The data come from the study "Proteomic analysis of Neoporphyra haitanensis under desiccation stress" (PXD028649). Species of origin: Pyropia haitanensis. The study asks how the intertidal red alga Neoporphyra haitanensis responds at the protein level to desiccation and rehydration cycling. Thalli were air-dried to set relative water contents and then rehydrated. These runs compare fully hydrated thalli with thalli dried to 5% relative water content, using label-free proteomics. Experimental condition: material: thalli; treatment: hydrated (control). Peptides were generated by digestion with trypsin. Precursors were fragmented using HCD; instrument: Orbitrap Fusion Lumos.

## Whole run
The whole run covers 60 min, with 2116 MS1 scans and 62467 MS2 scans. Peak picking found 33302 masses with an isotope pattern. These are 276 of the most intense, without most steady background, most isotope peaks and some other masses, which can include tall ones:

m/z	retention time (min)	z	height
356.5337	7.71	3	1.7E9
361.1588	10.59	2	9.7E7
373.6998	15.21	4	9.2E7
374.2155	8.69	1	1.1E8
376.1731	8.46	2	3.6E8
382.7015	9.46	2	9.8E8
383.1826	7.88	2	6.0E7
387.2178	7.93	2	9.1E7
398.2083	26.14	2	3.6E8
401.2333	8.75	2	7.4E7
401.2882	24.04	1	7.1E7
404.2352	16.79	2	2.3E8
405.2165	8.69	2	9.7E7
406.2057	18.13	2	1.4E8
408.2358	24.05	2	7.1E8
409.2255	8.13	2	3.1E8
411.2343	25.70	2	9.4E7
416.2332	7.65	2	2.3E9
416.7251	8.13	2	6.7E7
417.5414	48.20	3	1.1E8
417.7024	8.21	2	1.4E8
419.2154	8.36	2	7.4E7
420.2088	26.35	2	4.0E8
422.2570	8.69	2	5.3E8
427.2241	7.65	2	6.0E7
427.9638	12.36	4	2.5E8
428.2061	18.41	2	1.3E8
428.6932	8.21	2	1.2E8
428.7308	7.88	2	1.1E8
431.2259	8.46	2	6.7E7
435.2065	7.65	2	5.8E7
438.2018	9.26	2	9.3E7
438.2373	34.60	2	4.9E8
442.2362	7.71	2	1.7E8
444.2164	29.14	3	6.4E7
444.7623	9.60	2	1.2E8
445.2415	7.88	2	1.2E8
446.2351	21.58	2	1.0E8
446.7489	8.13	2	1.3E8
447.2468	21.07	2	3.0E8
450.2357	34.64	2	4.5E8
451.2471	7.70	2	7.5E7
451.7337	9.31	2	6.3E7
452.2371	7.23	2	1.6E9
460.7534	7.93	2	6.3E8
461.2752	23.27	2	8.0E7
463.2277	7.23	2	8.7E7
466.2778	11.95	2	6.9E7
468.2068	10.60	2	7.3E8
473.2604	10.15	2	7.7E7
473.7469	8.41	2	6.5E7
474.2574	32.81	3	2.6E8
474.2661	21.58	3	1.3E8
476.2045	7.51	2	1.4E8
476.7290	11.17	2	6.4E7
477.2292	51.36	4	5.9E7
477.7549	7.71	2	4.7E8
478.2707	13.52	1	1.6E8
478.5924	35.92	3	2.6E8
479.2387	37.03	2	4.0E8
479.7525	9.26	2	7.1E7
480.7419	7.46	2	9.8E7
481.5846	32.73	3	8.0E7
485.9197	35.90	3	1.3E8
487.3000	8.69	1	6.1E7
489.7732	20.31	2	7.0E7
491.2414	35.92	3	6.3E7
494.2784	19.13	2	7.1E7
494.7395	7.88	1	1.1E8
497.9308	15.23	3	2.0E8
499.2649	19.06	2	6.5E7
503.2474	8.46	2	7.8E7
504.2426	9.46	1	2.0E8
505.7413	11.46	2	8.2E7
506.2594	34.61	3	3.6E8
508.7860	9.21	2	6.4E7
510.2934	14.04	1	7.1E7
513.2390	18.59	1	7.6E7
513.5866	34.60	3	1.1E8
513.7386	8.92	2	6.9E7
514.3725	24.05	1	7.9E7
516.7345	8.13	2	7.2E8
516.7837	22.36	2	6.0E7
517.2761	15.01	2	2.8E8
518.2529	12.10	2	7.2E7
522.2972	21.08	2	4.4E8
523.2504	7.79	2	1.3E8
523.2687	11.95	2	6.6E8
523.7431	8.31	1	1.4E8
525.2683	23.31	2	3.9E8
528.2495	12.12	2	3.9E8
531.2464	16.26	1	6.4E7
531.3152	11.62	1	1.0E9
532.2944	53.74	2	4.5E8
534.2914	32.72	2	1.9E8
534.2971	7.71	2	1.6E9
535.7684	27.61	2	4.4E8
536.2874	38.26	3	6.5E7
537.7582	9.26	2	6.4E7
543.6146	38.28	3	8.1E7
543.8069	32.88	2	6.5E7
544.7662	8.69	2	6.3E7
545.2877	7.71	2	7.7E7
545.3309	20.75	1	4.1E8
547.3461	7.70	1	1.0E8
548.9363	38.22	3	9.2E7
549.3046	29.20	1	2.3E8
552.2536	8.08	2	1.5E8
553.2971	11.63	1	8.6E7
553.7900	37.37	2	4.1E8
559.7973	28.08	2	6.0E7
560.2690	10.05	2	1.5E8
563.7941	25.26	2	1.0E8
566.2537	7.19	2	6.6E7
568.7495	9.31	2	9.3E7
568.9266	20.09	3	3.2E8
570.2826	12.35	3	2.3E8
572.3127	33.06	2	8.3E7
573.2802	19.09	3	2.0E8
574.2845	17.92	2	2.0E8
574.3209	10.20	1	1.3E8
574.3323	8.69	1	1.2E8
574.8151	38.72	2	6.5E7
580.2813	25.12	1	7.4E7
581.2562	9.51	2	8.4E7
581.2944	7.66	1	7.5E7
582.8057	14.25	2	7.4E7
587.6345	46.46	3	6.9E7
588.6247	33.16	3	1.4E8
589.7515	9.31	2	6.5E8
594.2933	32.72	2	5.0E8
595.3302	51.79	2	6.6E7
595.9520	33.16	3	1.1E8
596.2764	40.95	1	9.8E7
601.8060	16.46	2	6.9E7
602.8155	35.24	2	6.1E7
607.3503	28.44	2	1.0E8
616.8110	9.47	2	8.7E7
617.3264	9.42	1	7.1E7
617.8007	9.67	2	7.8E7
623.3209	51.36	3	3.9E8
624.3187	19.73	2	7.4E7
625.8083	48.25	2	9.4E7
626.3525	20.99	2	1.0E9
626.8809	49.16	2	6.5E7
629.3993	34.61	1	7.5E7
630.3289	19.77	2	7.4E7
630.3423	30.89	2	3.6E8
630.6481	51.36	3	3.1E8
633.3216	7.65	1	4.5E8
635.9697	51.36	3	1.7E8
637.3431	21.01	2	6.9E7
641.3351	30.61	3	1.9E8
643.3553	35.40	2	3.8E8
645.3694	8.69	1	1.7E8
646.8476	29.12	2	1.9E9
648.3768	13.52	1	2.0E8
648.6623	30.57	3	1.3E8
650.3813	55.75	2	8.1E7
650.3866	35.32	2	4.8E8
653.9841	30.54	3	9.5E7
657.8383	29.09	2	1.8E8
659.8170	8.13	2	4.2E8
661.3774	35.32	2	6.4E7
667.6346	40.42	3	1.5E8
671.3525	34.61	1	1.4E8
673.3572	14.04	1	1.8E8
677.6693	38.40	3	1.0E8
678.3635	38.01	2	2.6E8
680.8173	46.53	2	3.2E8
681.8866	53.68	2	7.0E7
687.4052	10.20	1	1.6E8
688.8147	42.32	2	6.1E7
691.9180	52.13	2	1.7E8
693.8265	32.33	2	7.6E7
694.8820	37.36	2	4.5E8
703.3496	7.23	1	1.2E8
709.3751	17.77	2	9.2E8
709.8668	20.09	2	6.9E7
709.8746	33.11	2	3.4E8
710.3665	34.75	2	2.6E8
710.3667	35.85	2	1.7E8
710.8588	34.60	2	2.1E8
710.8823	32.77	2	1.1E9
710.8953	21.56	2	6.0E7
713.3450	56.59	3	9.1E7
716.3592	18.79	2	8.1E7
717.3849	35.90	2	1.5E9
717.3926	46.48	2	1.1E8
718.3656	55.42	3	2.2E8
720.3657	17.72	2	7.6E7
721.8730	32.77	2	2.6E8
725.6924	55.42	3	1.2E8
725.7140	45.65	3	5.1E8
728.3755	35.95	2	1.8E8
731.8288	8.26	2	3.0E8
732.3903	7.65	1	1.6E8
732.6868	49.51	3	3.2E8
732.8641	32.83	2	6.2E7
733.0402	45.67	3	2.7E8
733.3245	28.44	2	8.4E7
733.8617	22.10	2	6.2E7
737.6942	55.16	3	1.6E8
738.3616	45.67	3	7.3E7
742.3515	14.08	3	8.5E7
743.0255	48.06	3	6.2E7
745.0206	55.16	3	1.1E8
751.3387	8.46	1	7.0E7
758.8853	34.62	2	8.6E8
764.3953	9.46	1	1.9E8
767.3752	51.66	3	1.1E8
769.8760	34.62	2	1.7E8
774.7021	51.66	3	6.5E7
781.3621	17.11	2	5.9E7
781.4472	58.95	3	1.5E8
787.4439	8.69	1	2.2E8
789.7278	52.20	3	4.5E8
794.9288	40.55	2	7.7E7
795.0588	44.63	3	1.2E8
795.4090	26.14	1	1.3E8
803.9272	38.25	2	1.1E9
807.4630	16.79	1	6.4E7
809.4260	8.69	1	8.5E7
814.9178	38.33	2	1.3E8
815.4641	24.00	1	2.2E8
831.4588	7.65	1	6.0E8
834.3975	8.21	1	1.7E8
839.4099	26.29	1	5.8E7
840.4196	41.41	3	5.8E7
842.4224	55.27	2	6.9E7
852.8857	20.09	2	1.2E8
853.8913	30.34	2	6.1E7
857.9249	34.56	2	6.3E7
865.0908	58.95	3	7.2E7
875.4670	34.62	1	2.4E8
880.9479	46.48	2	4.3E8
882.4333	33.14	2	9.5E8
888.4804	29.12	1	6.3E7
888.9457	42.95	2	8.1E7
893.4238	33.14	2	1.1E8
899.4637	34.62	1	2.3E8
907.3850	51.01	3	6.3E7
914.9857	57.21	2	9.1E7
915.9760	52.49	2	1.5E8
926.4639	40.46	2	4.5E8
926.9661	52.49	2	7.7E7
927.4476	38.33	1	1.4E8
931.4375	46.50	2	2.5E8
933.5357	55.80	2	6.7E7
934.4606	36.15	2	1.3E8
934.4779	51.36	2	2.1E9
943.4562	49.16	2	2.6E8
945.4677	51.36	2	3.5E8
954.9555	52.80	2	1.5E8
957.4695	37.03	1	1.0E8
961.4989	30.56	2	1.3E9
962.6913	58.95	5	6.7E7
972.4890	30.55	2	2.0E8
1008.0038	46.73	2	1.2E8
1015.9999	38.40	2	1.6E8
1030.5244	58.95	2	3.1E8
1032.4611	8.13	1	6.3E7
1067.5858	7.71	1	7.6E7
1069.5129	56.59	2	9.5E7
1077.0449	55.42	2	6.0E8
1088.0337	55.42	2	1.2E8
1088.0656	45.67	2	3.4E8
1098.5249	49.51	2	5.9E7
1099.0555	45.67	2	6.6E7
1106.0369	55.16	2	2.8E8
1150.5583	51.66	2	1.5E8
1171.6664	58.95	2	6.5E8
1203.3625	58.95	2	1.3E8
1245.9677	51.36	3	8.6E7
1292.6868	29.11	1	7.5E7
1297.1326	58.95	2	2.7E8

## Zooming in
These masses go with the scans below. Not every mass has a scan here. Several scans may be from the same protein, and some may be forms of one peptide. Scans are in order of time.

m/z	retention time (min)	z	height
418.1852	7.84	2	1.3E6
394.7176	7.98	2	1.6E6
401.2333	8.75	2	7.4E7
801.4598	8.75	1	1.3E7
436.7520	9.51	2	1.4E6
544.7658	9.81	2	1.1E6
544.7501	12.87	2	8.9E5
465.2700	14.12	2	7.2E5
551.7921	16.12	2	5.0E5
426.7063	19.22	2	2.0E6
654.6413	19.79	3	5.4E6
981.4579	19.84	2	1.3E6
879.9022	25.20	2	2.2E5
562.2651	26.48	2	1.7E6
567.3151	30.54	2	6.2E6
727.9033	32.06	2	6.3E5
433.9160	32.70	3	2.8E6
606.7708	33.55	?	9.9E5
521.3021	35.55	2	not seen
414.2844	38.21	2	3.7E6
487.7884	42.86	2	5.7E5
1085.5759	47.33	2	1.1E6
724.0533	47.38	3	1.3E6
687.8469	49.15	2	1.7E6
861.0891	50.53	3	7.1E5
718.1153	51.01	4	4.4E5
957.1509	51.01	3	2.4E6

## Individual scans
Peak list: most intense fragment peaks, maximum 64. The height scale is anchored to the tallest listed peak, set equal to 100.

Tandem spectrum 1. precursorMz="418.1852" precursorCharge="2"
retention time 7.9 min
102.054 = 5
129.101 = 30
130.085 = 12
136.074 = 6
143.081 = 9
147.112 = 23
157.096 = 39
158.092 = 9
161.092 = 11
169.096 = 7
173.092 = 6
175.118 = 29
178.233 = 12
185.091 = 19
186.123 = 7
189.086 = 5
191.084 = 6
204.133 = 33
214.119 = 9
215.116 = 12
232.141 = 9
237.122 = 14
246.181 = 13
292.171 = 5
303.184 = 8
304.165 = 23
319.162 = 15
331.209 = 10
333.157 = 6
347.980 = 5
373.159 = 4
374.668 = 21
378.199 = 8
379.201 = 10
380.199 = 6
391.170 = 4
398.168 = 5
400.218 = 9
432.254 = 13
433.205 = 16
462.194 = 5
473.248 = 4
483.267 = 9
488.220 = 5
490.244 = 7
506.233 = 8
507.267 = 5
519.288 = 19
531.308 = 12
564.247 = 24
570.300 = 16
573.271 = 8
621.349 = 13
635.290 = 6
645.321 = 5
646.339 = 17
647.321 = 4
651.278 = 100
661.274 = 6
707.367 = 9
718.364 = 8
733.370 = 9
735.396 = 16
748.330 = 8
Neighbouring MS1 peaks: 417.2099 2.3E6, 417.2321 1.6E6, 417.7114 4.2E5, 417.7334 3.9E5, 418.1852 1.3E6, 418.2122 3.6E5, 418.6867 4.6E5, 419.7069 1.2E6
Putative peptide: SPSMEER (very high)
Protein: Uncharacterized protein (I4F81_000537, A0ACC3BJZ8, Pyropia yezoensis)
Annotation:
y1	175.118
y2	304.165
y3	433.205
y4	564.247
y5	651.278
y6	748.330
y6²⁺	374.668
b2	185.091
y1-NH3	158.092
a2	157.096
immonium E	102.054

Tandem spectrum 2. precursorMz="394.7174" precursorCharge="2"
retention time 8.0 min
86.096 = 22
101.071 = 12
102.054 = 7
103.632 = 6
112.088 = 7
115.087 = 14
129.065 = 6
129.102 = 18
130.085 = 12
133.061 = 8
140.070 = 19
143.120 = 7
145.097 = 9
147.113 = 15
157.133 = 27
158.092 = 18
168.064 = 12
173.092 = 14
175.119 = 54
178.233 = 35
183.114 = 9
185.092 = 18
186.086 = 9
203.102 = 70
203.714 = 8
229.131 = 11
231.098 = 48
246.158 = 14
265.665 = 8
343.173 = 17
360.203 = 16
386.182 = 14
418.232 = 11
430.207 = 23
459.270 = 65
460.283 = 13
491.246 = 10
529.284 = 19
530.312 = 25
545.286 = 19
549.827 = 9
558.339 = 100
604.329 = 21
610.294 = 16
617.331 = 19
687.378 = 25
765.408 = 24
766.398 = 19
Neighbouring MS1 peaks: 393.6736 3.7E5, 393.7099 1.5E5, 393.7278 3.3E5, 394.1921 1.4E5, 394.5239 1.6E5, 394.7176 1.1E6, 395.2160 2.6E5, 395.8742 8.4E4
Putative peptide: TEVVNAR (very high)
Protein: Uncharacterized protein (I4F81_009158, A0ACC3C8Y9, Pyropia yezoensis)
Annotation:
y1	175.119
y2	246.158
y3	360.203
y4	459.270
y5	558.339
y6	687.378
b2	231.098
y1-NH3	158.092
y2-NH3	229.131
y3-NH3	343.173
a2	203.102
immonium R-NH3	112.088

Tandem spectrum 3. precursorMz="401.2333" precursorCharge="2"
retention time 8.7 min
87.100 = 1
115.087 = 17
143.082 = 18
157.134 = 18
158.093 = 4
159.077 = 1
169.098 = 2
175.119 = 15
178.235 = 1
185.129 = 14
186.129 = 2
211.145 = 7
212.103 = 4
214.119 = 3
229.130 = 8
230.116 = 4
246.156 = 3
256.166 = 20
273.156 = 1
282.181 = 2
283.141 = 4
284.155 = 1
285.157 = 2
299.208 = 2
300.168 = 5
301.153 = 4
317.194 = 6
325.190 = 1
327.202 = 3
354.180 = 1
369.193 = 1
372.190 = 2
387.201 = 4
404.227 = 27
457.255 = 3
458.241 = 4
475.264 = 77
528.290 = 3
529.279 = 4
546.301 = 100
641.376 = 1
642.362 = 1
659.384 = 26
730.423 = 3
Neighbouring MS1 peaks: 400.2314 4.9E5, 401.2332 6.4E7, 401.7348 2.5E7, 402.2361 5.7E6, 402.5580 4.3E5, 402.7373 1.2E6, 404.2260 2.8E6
Putative peptide: AALAASAAR (very high)
Protein: Uncharacterized protein (I4F81_000537, A0ACC3BJZ8, Pyropia yezoensis)
Annotation:
y1	175.119
y2	246.156
y3	317.194
y4	404.227
y5	475.264
y6	546.301
y7	659.384
y8	730.423
b2	143.082
b3	256.166
b4	327.202
y1-NH3	158.093
y2-NH3	229.130
y3-NH3	300.168
y4-NH3	387.201
y5-H2O	457.255
y5-NH3	458.241
y6-H2O	528.290
y6-NH3	529.279
y7-H2O	641.376
y7-NH3	642.362
a2	115.087
a4	299.208
internal AL-CO	157.134
internal AS	159.077
internal AL	185.129
internal AAS-H2O	212.103
internal AAS	230.116
internal AASA	301.153

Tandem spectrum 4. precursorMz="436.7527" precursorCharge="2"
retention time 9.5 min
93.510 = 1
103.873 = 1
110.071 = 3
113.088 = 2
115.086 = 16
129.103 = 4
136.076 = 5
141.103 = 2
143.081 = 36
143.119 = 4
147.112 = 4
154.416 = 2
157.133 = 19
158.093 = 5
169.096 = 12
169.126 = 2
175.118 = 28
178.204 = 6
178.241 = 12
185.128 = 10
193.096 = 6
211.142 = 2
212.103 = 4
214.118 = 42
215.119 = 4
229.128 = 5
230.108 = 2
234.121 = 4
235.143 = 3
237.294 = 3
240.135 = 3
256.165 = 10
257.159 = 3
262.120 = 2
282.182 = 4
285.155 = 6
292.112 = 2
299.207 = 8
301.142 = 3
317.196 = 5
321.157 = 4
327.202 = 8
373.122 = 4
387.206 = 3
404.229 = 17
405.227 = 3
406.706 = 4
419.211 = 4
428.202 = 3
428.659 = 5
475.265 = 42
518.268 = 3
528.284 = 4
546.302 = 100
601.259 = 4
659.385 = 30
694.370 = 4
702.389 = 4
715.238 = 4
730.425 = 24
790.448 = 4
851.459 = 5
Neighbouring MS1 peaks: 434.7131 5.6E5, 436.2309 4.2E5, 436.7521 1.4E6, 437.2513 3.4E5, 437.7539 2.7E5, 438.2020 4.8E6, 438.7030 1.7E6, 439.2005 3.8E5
Against scan 3, the neutral mass is about 71.04 Da heavier. Shared peaks include scan 3's b2, y1, y3, y4, y5, y6, y7 and y8. Shifted by that mass: that scan's b3 to 327.202 (b4 here).
Putative peptide: AAALAASAAR (very high)
Protein: a variant or close relative of Uncharacterized protein (I4F81_000537, A0ACC3BJZ8, Pyropia yezoensis)
Annotation:
y1	175.118
y3	317.196
y4	404.229
y5	475.265
y6	546.302
y7	659.385
y8	730.425
b2	143.081
b3	214.118
b4	327.202
y1-NH3	158.093
y2-NH3	229.128
y4-NH3	387.206
y6-H2O	528.284
a2	115.086
a4	299.207
internal AL-CO	157.133
internal AL	185.128
internal AAL	256.165

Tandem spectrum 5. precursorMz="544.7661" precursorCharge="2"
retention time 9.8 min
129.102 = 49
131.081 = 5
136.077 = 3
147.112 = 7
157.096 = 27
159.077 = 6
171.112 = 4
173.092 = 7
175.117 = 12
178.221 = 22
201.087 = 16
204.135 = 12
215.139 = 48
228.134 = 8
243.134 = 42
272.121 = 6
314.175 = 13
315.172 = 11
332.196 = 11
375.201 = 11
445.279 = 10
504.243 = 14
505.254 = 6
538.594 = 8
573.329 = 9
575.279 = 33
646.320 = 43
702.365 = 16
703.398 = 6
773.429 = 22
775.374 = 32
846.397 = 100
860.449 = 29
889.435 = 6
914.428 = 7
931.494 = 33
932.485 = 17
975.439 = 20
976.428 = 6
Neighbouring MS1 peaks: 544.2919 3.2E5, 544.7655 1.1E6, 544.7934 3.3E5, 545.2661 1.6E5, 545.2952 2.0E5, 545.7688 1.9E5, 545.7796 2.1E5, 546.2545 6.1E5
Putative peptide: LEAEAAEAER (very high)
Protein: Uncharacterized protein (I4F81_000537, A0ACC3BJZ8, Pyropia yezoensis)
Annotation:
y1	175.117
y3	375.201
y4	504.243
y5	575.279
y6	646.320
y8	846.397
y9	975.439
b2	243.134
b3	314.175
a2	215.139
internal EA-CO	173.092
internal EA	201.087
Likely interfering peptide: GVASAEQIQGK, 2+, precursor 544.29. Ions: y1 147.112, b2 157.096, y2 204.135, b3 228.134, y3 332.196, y4 445.279, y8 860.449

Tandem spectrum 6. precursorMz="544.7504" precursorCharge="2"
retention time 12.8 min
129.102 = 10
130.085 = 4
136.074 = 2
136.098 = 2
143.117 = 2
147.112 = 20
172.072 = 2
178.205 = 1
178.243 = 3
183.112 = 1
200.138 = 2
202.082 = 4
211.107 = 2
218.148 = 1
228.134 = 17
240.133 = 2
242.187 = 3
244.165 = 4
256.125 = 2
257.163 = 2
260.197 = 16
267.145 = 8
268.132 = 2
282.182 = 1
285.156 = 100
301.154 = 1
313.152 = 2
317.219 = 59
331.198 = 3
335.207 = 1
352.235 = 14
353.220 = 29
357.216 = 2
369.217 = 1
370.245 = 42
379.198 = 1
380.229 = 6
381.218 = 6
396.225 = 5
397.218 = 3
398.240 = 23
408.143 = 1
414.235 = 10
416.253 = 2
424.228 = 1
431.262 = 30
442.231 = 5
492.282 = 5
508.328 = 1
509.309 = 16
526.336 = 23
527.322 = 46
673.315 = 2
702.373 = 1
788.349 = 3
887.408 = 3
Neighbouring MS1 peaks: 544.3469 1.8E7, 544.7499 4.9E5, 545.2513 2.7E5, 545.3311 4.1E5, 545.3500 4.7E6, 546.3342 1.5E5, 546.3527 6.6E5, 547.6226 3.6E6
Putative peptide: SNVDEYYAK (high)
Protein: Uncharacterized protein (I4F81_010276, A0ACC3CCQ3, Pyropia yezoensis)
Annotation:
y1	147.112
y2	218.148
y3	381.218
y5	673.315
y6	788.349
y7	887.408
b2	202.082
b3	301.154
y1-H2O	129.102
y1-NH3	130.085
y2-H2O	200.138
immonium Y	136.074

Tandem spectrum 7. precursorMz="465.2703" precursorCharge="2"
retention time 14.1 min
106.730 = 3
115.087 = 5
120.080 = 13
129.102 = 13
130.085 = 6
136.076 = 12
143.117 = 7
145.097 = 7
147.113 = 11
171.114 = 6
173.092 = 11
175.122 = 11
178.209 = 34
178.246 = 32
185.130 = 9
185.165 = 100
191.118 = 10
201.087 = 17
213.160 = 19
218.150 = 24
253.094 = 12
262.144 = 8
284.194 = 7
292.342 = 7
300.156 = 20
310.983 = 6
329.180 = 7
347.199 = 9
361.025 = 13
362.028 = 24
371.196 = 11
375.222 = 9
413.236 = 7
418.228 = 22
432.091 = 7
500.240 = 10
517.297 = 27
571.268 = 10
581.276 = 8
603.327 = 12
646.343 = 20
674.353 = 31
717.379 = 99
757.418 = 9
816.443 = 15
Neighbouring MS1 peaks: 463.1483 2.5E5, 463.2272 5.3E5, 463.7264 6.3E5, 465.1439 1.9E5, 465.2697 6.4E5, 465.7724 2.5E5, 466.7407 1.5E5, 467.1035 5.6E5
Putative peptide: LVAEVAEAK (very high)
Protein: a variant or close relative of Uncharacterized protein (I4F81_000537, A0ACC3BJZ8, Pyropia yezoensis)
Annotation:
y1	147.113
y2	218.150
y3	347.199
y4	418.228
y5	517.297
y6	646.343
y7	717.379
y8	816.443
b2	213.160
b3	284.194
b4	413.236
y1-H2O	129.102
y1-NH3	130.085
y3-H2O	329.180
a2	185.165
internal VA-CO	143.117
internal VA	171.114
internal AE-CO	173.092
internal AE	201.087
internal VAE	300.156

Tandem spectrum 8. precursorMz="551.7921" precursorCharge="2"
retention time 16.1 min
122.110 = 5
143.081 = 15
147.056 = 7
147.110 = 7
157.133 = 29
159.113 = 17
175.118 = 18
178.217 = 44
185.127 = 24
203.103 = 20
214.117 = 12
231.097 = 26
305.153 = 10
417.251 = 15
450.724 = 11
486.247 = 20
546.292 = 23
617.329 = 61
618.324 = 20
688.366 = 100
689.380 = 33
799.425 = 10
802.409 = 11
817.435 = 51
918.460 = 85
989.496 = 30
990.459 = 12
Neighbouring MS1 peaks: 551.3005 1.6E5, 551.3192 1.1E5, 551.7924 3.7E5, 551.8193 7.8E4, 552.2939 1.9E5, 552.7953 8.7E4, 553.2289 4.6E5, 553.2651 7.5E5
Putative peptide: LAAEATEIER (high)
Protein: Uncharacterized protein (I4F81_000537, A0ACC3BJZ8, Pyropia yezoensis)
Annotation:
y1	175.118
y3	417.251
y4	546.292
y8	918.460
y9	989.496
b2	185.127
b8	799.425
y8-H2O²⁺	450.724
y9-H2O²⁺	486.247
a2	157.133

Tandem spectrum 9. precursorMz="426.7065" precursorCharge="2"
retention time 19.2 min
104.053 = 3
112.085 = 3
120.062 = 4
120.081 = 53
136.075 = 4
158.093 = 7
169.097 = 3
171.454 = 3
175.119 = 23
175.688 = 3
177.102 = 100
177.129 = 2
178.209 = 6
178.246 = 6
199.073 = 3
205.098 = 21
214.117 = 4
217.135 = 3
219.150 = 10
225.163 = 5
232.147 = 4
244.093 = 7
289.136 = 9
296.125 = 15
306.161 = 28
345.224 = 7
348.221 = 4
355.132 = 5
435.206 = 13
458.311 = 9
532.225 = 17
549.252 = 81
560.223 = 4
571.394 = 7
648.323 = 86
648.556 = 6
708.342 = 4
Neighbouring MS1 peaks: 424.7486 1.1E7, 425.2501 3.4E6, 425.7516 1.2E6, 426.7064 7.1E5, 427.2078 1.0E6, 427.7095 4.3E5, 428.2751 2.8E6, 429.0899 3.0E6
Putative peptide: GFVNEMR (very high)
Protein: Uncharacterized protein (I4F81_007821, A0ACC3C5Z6, Pyropia yezoensis)
Annotation:
y1	175.119
y2	306.161
y3	435.206
y4	549.252
y5	648.323
b2	205.098
y1-NH3	158.093
y2-NH3	289.136
y4-NH3	532.225
a2	177.102
internal NE	244.093
immonium M	104.053
immonium F	120.081

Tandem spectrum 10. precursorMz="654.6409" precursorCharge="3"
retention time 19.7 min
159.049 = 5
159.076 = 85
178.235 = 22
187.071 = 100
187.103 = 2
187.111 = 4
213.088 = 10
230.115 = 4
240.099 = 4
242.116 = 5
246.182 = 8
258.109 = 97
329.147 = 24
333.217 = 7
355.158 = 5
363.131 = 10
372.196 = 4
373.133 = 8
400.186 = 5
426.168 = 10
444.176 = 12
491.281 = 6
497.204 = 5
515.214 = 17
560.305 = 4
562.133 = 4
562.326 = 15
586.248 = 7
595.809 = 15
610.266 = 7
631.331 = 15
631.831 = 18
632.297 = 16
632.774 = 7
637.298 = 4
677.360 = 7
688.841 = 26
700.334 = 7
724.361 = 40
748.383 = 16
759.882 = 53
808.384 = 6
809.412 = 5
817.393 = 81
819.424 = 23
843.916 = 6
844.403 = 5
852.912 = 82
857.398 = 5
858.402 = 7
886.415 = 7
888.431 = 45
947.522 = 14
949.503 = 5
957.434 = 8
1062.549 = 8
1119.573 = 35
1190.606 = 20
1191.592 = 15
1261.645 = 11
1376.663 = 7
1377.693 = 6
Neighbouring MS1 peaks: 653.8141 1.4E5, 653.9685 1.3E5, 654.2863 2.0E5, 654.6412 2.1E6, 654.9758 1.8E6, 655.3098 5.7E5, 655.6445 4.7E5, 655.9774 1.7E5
Putative peptide: ADADAAQQAASEAAAVAASTTA (moderate)
Protein: Uncharacterized protein (I4F81_002577, A0ACC3BQG4, Pyropia yezoensis), if the peptide is right
Annotation:
y14	1191.592
b2	187.071
b3	258.109
b4	373.133
b5	444.176
b6	515.214
b3-H2O	240.099
b5-H2O	426.168
b6-H2O	497.204
a2	159.076
a3	230.115
internal ADAA	329.147

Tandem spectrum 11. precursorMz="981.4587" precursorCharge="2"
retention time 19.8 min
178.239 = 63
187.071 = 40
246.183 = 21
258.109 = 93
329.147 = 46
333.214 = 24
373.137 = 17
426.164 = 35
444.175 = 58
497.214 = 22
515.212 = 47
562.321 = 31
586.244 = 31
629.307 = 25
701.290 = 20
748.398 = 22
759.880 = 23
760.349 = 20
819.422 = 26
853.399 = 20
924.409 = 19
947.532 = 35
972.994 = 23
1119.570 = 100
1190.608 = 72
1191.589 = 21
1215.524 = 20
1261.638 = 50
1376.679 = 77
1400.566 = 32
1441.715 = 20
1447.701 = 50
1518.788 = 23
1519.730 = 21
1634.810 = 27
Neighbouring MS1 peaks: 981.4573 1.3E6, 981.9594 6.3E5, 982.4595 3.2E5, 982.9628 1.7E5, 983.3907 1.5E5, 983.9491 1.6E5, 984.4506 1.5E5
Putative peptide: ADADAAQQAASEAAAVAASTTA (moderate)
Protein: Uncharacterized protein (I4F81_002577, A0ACC3BQG4, Pyropia yezoensis), if the peptide is right
Annotation:
y14	1191.589
y16	1447.701
b2	187.071
b3	258.109
b4	373.137
b5	444.175
b6	515.212
b5-H2O	426.164
internal ADAA	329.147

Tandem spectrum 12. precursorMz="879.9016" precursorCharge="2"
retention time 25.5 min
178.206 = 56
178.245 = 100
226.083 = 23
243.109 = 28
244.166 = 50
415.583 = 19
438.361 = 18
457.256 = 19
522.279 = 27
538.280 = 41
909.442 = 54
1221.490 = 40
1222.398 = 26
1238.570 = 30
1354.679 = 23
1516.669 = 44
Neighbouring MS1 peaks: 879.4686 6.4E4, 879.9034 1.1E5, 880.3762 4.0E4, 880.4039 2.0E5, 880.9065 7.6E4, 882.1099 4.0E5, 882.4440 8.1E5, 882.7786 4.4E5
Putative peptide: NQYDTDITTYSPQGR (low)
Protein: Uncharacterized protein (I4F81_005996, A0ACC3C007, Pyropia yezoensis), if the peptide is right
Annotation:
y4	457.256
y8	909.442
y13	1516.669
b2	243.109
b2-NH3	226.083

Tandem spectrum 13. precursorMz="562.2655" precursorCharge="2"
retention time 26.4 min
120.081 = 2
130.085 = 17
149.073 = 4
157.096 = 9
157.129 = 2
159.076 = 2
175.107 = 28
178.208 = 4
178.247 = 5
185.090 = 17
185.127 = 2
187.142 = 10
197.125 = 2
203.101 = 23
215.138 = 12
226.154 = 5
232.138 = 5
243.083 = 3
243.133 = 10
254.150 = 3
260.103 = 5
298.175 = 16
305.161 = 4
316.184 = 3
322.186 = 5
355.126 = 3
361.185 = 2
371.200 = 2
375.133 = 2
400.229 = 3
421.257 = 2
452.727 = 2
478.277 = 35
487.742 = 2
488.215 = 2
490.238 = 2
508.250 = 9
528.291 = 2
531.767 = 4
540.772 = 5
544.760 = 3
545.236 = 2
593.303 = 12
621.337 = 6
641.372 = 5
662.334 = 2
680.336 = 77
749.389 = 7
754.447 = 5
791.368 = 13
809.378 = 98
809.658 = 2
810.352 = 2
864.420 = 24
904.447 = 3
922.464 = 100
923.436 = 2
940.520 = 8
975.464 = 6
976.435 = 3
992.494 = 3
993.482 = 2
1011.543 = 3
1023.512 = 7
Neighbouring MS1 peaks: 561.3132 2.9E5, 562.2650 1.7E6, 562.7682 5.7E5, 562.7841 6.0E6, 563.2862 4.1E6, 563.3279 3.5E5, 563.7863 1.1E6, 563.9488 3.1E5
Putative peptide: MQDQLFEGR (high)
Protein: Uncharacterized protein (I4F81_007821, A0ACC3C5Z6, Pyropia yezoensis)
Annotation:
y2	232.138
y3	361.185
y4	508.250
y5	621.337
y6	749.389
y7	864.420
y8	992.494
b2	260.103
b3	375.133
y4-H2O	490.238
y8-NH3	975.464
y8-H2O²⁺	487.742
b2-NH3	243.083
immonium F	120.081
Likely interfering peptide: TTLESDGVFR, 2+, precursor 562.78. Ions: b2 203.101, b3 316.184, y2 322.186, y3 421.257, y4 478.277, y5 593.303, y6 680.336, y7 809.378, y8 922.464, y9 1023.512

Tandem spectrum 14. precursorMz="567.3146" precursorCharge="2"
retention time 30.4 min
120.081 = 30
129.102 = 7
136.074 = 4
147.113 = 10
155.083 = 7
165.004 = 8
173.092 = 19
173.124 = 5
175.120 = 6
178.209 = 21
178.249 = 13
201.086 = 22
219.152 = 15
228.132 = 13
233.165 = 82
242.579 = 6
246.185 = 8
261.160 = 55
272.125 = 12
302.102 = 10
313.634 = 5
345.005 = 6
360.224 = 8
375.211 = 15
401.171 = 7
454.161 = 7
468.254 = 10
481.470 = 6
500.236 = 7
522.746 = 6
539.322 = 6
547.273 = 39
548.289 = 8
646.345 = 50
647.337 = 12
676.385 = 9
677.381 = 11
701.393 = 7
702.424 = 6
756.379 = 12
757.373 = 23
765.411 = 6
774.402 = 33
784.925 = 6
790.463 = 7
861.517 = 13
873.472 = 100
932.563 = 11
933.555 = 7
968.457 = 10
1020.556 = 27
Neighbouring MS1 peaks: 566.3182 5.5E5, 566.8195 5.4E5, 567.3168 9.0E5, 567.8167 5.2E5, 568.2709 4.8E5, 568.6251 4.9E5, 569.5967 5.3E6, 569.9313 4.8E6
Putative peptide: IFVQVGDEVK (very high)
Protein: Biotin carboxyl carrier protein of acetyl-CoA carboxylase (accB, M9PS05, Pyropia haitanensis)
Annotation:
y1	147.113
y2	246.185
y5	547.273
y6	646.345
y7	774.402
y8	873.472
y9	1020.556
b2	261.160
b3	360.224
y1-H2O	129.102
y7-H2O	756.379
y7-NH3	757.373
a2	233.165
internal VGD	272.125
internal VGDE	401.171
immonium F	120.081

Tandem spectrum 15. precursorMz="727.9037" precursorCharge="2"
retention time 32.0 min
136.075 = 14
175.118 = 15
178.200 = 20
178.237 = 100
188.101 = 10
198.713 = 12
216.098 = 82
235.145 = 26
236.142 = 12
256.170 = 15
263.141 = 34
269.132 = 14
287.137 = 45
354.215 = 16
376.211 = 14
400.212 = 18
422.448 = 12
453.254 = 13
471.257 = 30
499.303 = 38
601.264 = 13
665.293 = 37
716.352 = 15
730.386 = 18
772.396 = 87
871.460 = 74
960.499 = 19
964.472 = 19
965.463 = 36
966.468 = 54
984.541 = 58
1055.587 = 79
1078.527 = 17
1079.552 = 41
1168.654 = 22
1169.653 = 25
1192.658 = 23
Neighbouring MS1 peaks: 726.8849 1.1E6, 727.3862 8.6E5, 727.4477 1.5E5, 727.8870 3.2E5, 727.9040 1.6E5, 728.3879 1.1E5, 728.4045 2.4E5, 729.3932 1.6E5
Putative peptide: unknown

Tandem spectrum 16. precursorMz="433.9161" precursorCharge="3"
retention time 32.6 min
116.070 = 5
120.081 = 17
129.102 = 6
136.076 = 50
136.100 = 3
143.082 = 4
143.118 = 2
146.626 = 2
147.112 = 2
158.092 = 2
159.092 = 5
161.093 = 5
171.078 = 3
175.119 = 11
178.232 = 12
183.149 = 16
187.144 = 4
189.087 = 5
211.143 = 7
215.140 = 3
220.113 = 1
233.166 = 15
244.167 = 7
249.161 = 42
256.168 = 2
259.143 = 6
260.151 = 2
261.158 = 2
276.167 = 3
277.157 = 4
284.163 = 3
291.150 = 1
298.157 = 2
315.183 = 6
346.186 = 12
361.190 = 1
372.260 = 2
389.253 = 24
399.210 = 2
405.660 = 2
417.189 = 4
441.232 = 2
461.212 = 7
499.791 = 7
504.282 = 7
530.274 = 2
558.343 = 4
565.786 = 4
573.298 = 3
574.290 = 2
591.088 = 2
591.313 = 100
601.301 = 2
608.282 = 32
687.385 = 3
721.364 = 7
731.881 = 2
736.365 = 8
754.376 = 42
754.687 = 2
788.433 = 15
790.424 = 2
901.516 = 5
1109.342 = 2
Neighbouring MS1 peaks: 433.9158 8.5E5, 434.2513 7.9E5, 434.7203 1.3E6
Putative peptide: STLPITEWKPK (high)
Protein: Uncharacterized protein (I4F81_007821, A0ACC3C5Z6, Pyropia yezoensis)
Annotation:
y1	147.112
y2	244.167
y3	372.260
y4	558.343
y5	687.385
y6	788.433
y7	901.516
y8²⁺	499.791
b2	189.087
y1-H2O	129.102
b2-H2O	171.078
b3-H2O	284.163
a2	161.093
immonium W	159.092
Likely interfering peptide: FLFDGNR, 2+, precursor 434.72. Ions: y1 175.119, y3 346.186, y4 461.212, y5 608.282, y6 721.364

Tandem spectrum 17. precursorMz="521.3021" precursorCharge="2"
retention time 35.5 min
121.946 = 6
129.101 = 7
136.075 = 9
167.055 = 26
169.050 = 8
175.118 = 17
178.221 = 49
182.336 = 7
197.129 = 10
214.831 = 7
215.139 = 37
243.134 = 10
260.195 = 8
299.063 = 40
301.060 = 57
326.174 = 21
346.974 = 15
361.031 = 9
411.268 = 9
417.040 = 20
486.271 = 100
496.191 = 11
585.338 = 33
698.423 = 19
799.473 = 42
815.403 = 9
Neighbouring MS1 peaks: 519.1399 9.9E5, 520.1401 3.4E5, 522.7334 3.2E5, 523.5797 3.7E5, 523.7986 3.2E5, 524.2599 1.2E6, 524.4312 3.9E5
Putative peptide: ELTLVPVDR (very high)
Protein: Uncharacterized protein (I4F81_000303, A0ACC3BJE9, Pyropia yezoensis)
Annotation:
y1	175.118
y4	486.271
y5	585.338
y6	698.423
y7	799.473
b2	243.134
b3-H2O	326.174
a2	215.139
internal VP	197.129

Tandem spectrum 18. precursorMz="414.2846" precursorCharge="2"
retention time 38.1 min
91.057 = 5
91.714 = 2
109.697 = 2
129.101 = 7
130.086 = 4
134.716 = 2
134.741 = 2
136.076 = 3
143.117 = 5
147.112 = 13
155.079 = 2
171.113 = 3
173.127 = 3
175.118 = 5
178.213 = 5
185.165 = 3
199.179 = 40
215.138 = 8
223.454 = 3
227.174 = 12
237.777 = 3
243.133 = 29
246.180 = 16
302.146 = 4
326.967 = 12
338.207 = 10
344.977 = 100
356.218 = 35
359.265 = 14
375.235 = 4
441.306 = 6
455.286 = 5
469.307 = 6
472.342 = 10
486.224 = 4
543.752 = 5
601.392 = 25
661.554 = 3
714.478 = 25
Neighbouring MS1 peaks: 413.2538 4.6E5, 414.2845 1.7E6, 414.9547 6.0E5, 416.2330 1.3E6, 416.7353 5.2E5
Putative peptide: IIEILVK (very high)
Protein: Biotin carboxyl carrier protein of acetyl-CoA carboxylase (accB, M9PS05, Pyropia haitanensis)
Annotation:
y1	147.112
y2	246.180
y3	359.265
y4	472.342
y5	601.392
y6	714.478
b2	227.174
b3	356.218
b4	469.307
y1-H2O	129.101
y1-NH3	130.086
b3-H2O	338.207
a2	199.179
a4	441.306
internal IE-CO	215.138
internal IE	243.133
internal EILV	455.286

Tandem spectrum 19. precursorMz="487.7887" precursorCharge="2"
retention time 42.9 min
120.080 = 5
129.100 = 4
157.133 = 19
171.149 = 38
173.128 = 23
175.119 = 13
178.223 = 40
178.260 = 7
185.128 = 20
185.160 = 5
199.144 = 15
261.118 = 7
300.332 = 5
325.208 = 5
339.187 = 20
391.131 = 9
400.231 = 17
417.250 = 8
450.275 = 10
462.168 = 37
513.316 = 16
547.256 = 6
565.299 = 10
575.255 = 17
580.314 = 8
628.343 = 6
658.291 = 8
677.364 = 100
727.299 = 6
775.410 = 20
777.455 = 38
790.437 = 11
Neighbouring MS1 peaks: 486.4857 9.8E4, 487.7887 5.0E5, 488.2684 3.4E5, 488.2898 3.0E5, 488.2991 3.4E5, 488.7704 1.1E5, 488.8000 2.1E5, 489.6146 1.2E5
Putative peptide: ALIPYLER (high)
Protein: Uncharacterized protein (I4F81_009158, A0ACC3C8Y9, Pyropia yezoensis)
Annotation:
y1	175.119
y3	417.250
y4	580.314
y5	677.364
y5²⁺	339.187
y6	790.437
b2	185.128
a2	157.133

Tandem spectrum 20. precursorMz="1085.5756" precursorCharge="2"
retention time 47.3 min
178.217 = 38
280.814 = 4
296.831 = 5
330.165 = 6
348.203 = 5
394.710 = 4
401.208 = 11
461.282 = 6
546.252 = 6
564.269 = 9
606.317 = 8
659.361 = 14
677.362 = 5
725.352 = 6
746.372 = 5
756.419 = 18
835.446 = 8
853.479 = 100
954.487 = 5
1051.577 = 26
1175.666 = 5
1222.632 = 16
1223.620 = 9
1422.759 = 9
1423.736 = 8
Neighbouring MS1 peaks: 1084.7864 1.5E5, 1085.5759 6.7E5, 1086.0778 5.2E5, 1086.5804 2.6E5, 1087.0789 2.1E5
Putative peptide: TDLAYLASLGNPTPPPTAAATK (high)
Protein: Uncharacterized protein (I4F81_007821, A0ACC3C5Z6, Pyropia yezoensis)
Annotation:
y7	659.361
y8	756.419
y9	853.479
y11	1051.577
y13	1222.632
y15	1422.759
b3	330.165
b4	401.208
b5	564.269
b6	677.362
b5-H2O	546.252

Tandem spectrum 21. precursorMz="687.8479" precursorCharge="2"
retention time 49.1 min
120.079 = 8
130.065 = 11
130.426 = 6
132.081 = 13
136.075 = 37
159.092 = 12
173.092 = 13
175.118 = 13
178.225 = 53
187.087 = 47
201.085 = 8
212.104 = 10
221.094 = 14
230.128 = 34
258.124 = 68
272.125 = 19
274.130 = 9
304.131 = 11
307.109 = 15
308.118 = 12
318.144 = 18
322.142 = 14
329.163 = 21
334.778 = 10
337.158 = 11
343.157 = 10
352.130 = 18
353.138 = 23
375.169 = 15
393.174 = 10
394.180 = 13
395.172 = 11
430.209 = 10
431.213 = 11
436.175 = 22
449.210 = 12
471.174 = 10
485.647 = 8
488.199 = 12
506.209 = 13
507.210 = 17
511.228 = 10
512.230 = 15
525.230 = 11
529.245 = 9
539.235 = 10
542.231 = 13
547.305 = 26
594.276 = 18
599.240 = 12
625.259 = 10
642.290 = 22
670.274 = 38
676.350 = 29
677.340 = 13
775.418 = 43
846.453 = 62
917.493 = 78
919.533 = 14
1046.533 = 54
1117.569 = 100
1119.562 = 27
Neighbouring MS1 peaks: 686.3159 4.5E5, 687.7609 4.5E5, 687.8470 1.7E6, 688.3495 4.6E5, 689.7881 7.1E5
Putative peptide: AWAEAAVEMAGLR (very high)
Protein: Uncharacterized protein (I4F81_002105, A0ACC3BNM2, Pyropia yezoensis)
Annotation:
y1	175.118
y5	547.305
y6	676.350
y7	775.418
y8	846.453
y9	917.493
y10	1046.533
y11	1117.569
b2	258.124
b3	329.163
b5	529.245
b5-H2O	511.228
a2	230.128
internal AEA	272.125
immonium W	159.092

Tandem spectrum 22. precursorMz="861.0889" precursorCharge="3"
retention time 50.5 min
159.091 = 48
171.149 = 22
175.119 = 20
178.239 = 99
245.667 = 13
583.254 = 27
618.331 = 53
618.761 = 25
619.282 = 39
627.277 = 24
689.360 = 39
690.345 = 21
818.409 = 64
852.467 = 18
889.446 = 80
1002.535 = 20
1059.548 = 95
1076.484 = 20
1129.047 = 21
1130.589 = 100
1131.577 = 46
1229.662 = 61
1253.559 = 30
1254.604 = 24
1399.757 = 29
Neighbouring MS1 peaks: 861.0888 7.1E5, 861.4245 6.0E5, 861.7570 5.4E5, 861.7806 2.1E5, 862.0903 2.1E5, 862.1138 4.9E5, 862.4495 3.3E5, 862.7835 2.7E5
Putative peptide: no confident match

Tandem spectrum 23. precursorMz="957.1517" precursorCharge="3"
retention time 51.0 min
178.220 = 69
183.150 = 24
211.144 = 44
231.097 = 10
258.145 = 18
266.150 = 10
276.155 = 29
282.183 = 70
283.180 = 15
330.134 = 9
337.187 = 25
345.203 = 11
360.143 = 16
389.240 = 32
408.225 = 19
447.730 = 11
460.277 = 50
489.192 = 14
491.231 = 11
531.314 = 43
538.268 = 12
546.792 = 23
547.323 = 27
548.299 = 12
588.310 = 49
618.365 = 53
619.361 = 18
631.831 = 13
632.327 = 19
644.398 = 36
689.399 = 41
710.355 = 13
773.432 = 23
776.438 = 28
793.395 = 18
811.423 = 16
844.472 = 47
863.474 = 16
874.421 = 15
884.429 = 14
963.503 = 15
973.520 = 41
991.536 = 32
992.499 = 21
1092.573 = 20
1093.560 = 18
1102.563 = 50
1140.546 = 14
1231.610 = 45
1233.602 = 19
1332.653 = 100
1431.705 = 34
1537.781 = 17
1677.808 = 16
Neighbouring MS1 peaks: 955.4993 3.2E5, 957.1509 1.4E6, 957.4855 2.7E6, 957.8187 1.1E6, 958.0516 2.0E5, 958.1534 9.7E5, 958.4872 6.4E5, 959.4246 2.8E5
Putative peptide: PLAPPAAASSQTTSSAVTEEEAELAALEK (very high)
Protein: Uncharacterized protein (I4F81_011882, A0ACC3CHI6, Pyropia yezoensis)
Annotation:
y2	276.155
y3	389.240
y4	460.277
y5	531.314
y6	644.398
y7	773.432
y8	844.472
y9	973.520
y10	1102.563
y11	1231.610
y12	1332.653
y13	1431.705
b2	211.144
b3	282.183
b6	547.323
b7	618.365
b8	689.399
b9	776.438
b10	863.474
b11	991.536
b12	1092.573
b17	1537.781
y2-H2O	258.145
a2	183.150
internal TE	231.097
internal APP	266.150
internal APPA	337.187
internal TEE	360.143
internal PPAAA	408.225

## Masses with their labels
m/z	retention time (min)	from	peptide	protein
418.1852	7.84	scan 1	SPSMEER	Uncharacterized protein (A0ACC3BJZ8)
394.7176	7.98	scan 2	TEVVNAR	Uncharacterized protein (A0ACC3C8Y9)
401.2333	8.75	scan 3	AALAASAAR	Uncharacterized protein (A0ACC3BJZ8)
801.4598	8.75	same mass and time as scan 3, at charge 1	AALAASAAR	Uncharacterized protein (A0ACC3BJZ8)
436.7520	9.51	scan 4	AAALAASAAR	a variant or close relative of Uncharacterized protein (A0ACC3BJZ8)
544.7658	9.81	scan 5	LEAEAAEAER	Uncharacterized protein (A0ACC3BJZ8)
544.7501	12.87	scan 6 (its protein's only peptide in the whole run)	SNVDEYYAK	Uncharacterized protein (A0ACC3CCQ3) (rests on one peptide)
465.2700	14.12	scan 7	LVAEVAEAK	a variant or close relative of Uncharacterized protein (A0ACC3BJZ8)
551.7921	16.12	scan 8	LAAEATEIER	Uncharacterized protein (A0ACC3BJZ8)
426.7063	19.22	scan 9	GFVNEMR	Uncharacterized protein (A0ACC3C5Z6)
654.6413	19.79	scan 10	ADADAAQQAASEAAAVAASTTA (uncertain)	Uncharacterized protein (A0ACC3BQG4), if the peptide is right
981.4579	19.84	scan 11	ADADAAQQAASEAAAVAASTTA (uncertain)	Uncharacterized protein (A0ACC3BQG4), if the peptide is right
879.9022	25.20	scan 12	NQYDTDITTYSPQGR (uncertain)	Uncharacterized protein (A0ACC3C007), if the peptide is right
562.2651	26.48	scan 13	MQDQLFEGR	Uncharacterized protein (A0ACC3C5Z6)
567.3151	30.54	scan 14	IFVQVGDEVK	accB
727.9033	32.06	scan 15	unlabelled	-
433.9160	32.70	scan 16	STLPITEWKPK	Uncharacterized protein (A0ACC3C5Z6)
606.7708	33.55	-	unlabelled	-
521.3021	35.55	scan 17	ELTLVPVDR	Uncharacterized protein (A0ACC3BJE9)
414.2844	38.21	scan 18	IIEILVK	accB
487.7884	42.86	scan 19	ALIPYLER	Uncharacterized protein (A0ACC3C8Y9)
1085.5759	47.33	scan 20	TDLAYLASLGNPTPPPTAAATK	Uncharacterized protein (A0ACC3C5Z6)
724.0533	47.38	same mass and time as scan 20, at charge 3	TDLAYLASLGNPTPPPTAAATK	Uncharacterized protein (A0ACC3C5Z6)
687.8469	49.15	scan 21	AWAEAAVEMAGLR	Uncharacterized protein (A0ACC3BNM2)
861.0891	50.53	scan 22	unlabelled	-
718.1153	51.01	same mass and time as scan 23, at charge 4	PLAPPAAASSQTTSSAVTEEEAELAALEK	Uncharacterized protein (A0ACC3CHI6)
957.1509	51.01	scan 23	PLAPPAAASSQTTSSAVTEEEAELAALEK	Uncharacterized protein (A0ACC3CHI6)

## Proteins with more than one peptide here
- Scans 1, 3, 4, 5, 7 and 8: 6 peptides of Uncharacterized protein (I4F81_000537, A0ACC3BJZ8, Pyropia yezoensis) or of its close relatives.
- Scans 2 and 19: 2 peptides of Uncharacterized protein (I4F81_009158, A0ACC3C8Y9, Pyropia yezoensis). These scans cover residues 111-117 and 298-305 of its 328 residues.
- Scans 9, 13, 16 and 20: 4 peptides of Uncharacterized protein (I4F81_007821, A0ACC3C5Z6, Pyropia yezoensis). These scans cover residues 77-83, 103-113, 161-182 and 219-227 of its 286 residues.
- Scans 14 and 18: 2 peptides of Biotin carboxyl carrier protein of acetyl-CoA carboxylase (accB, M9PS05, Pyropia haitanensis). These scans cover residues 101-110 and 135-141 of its 157 residues.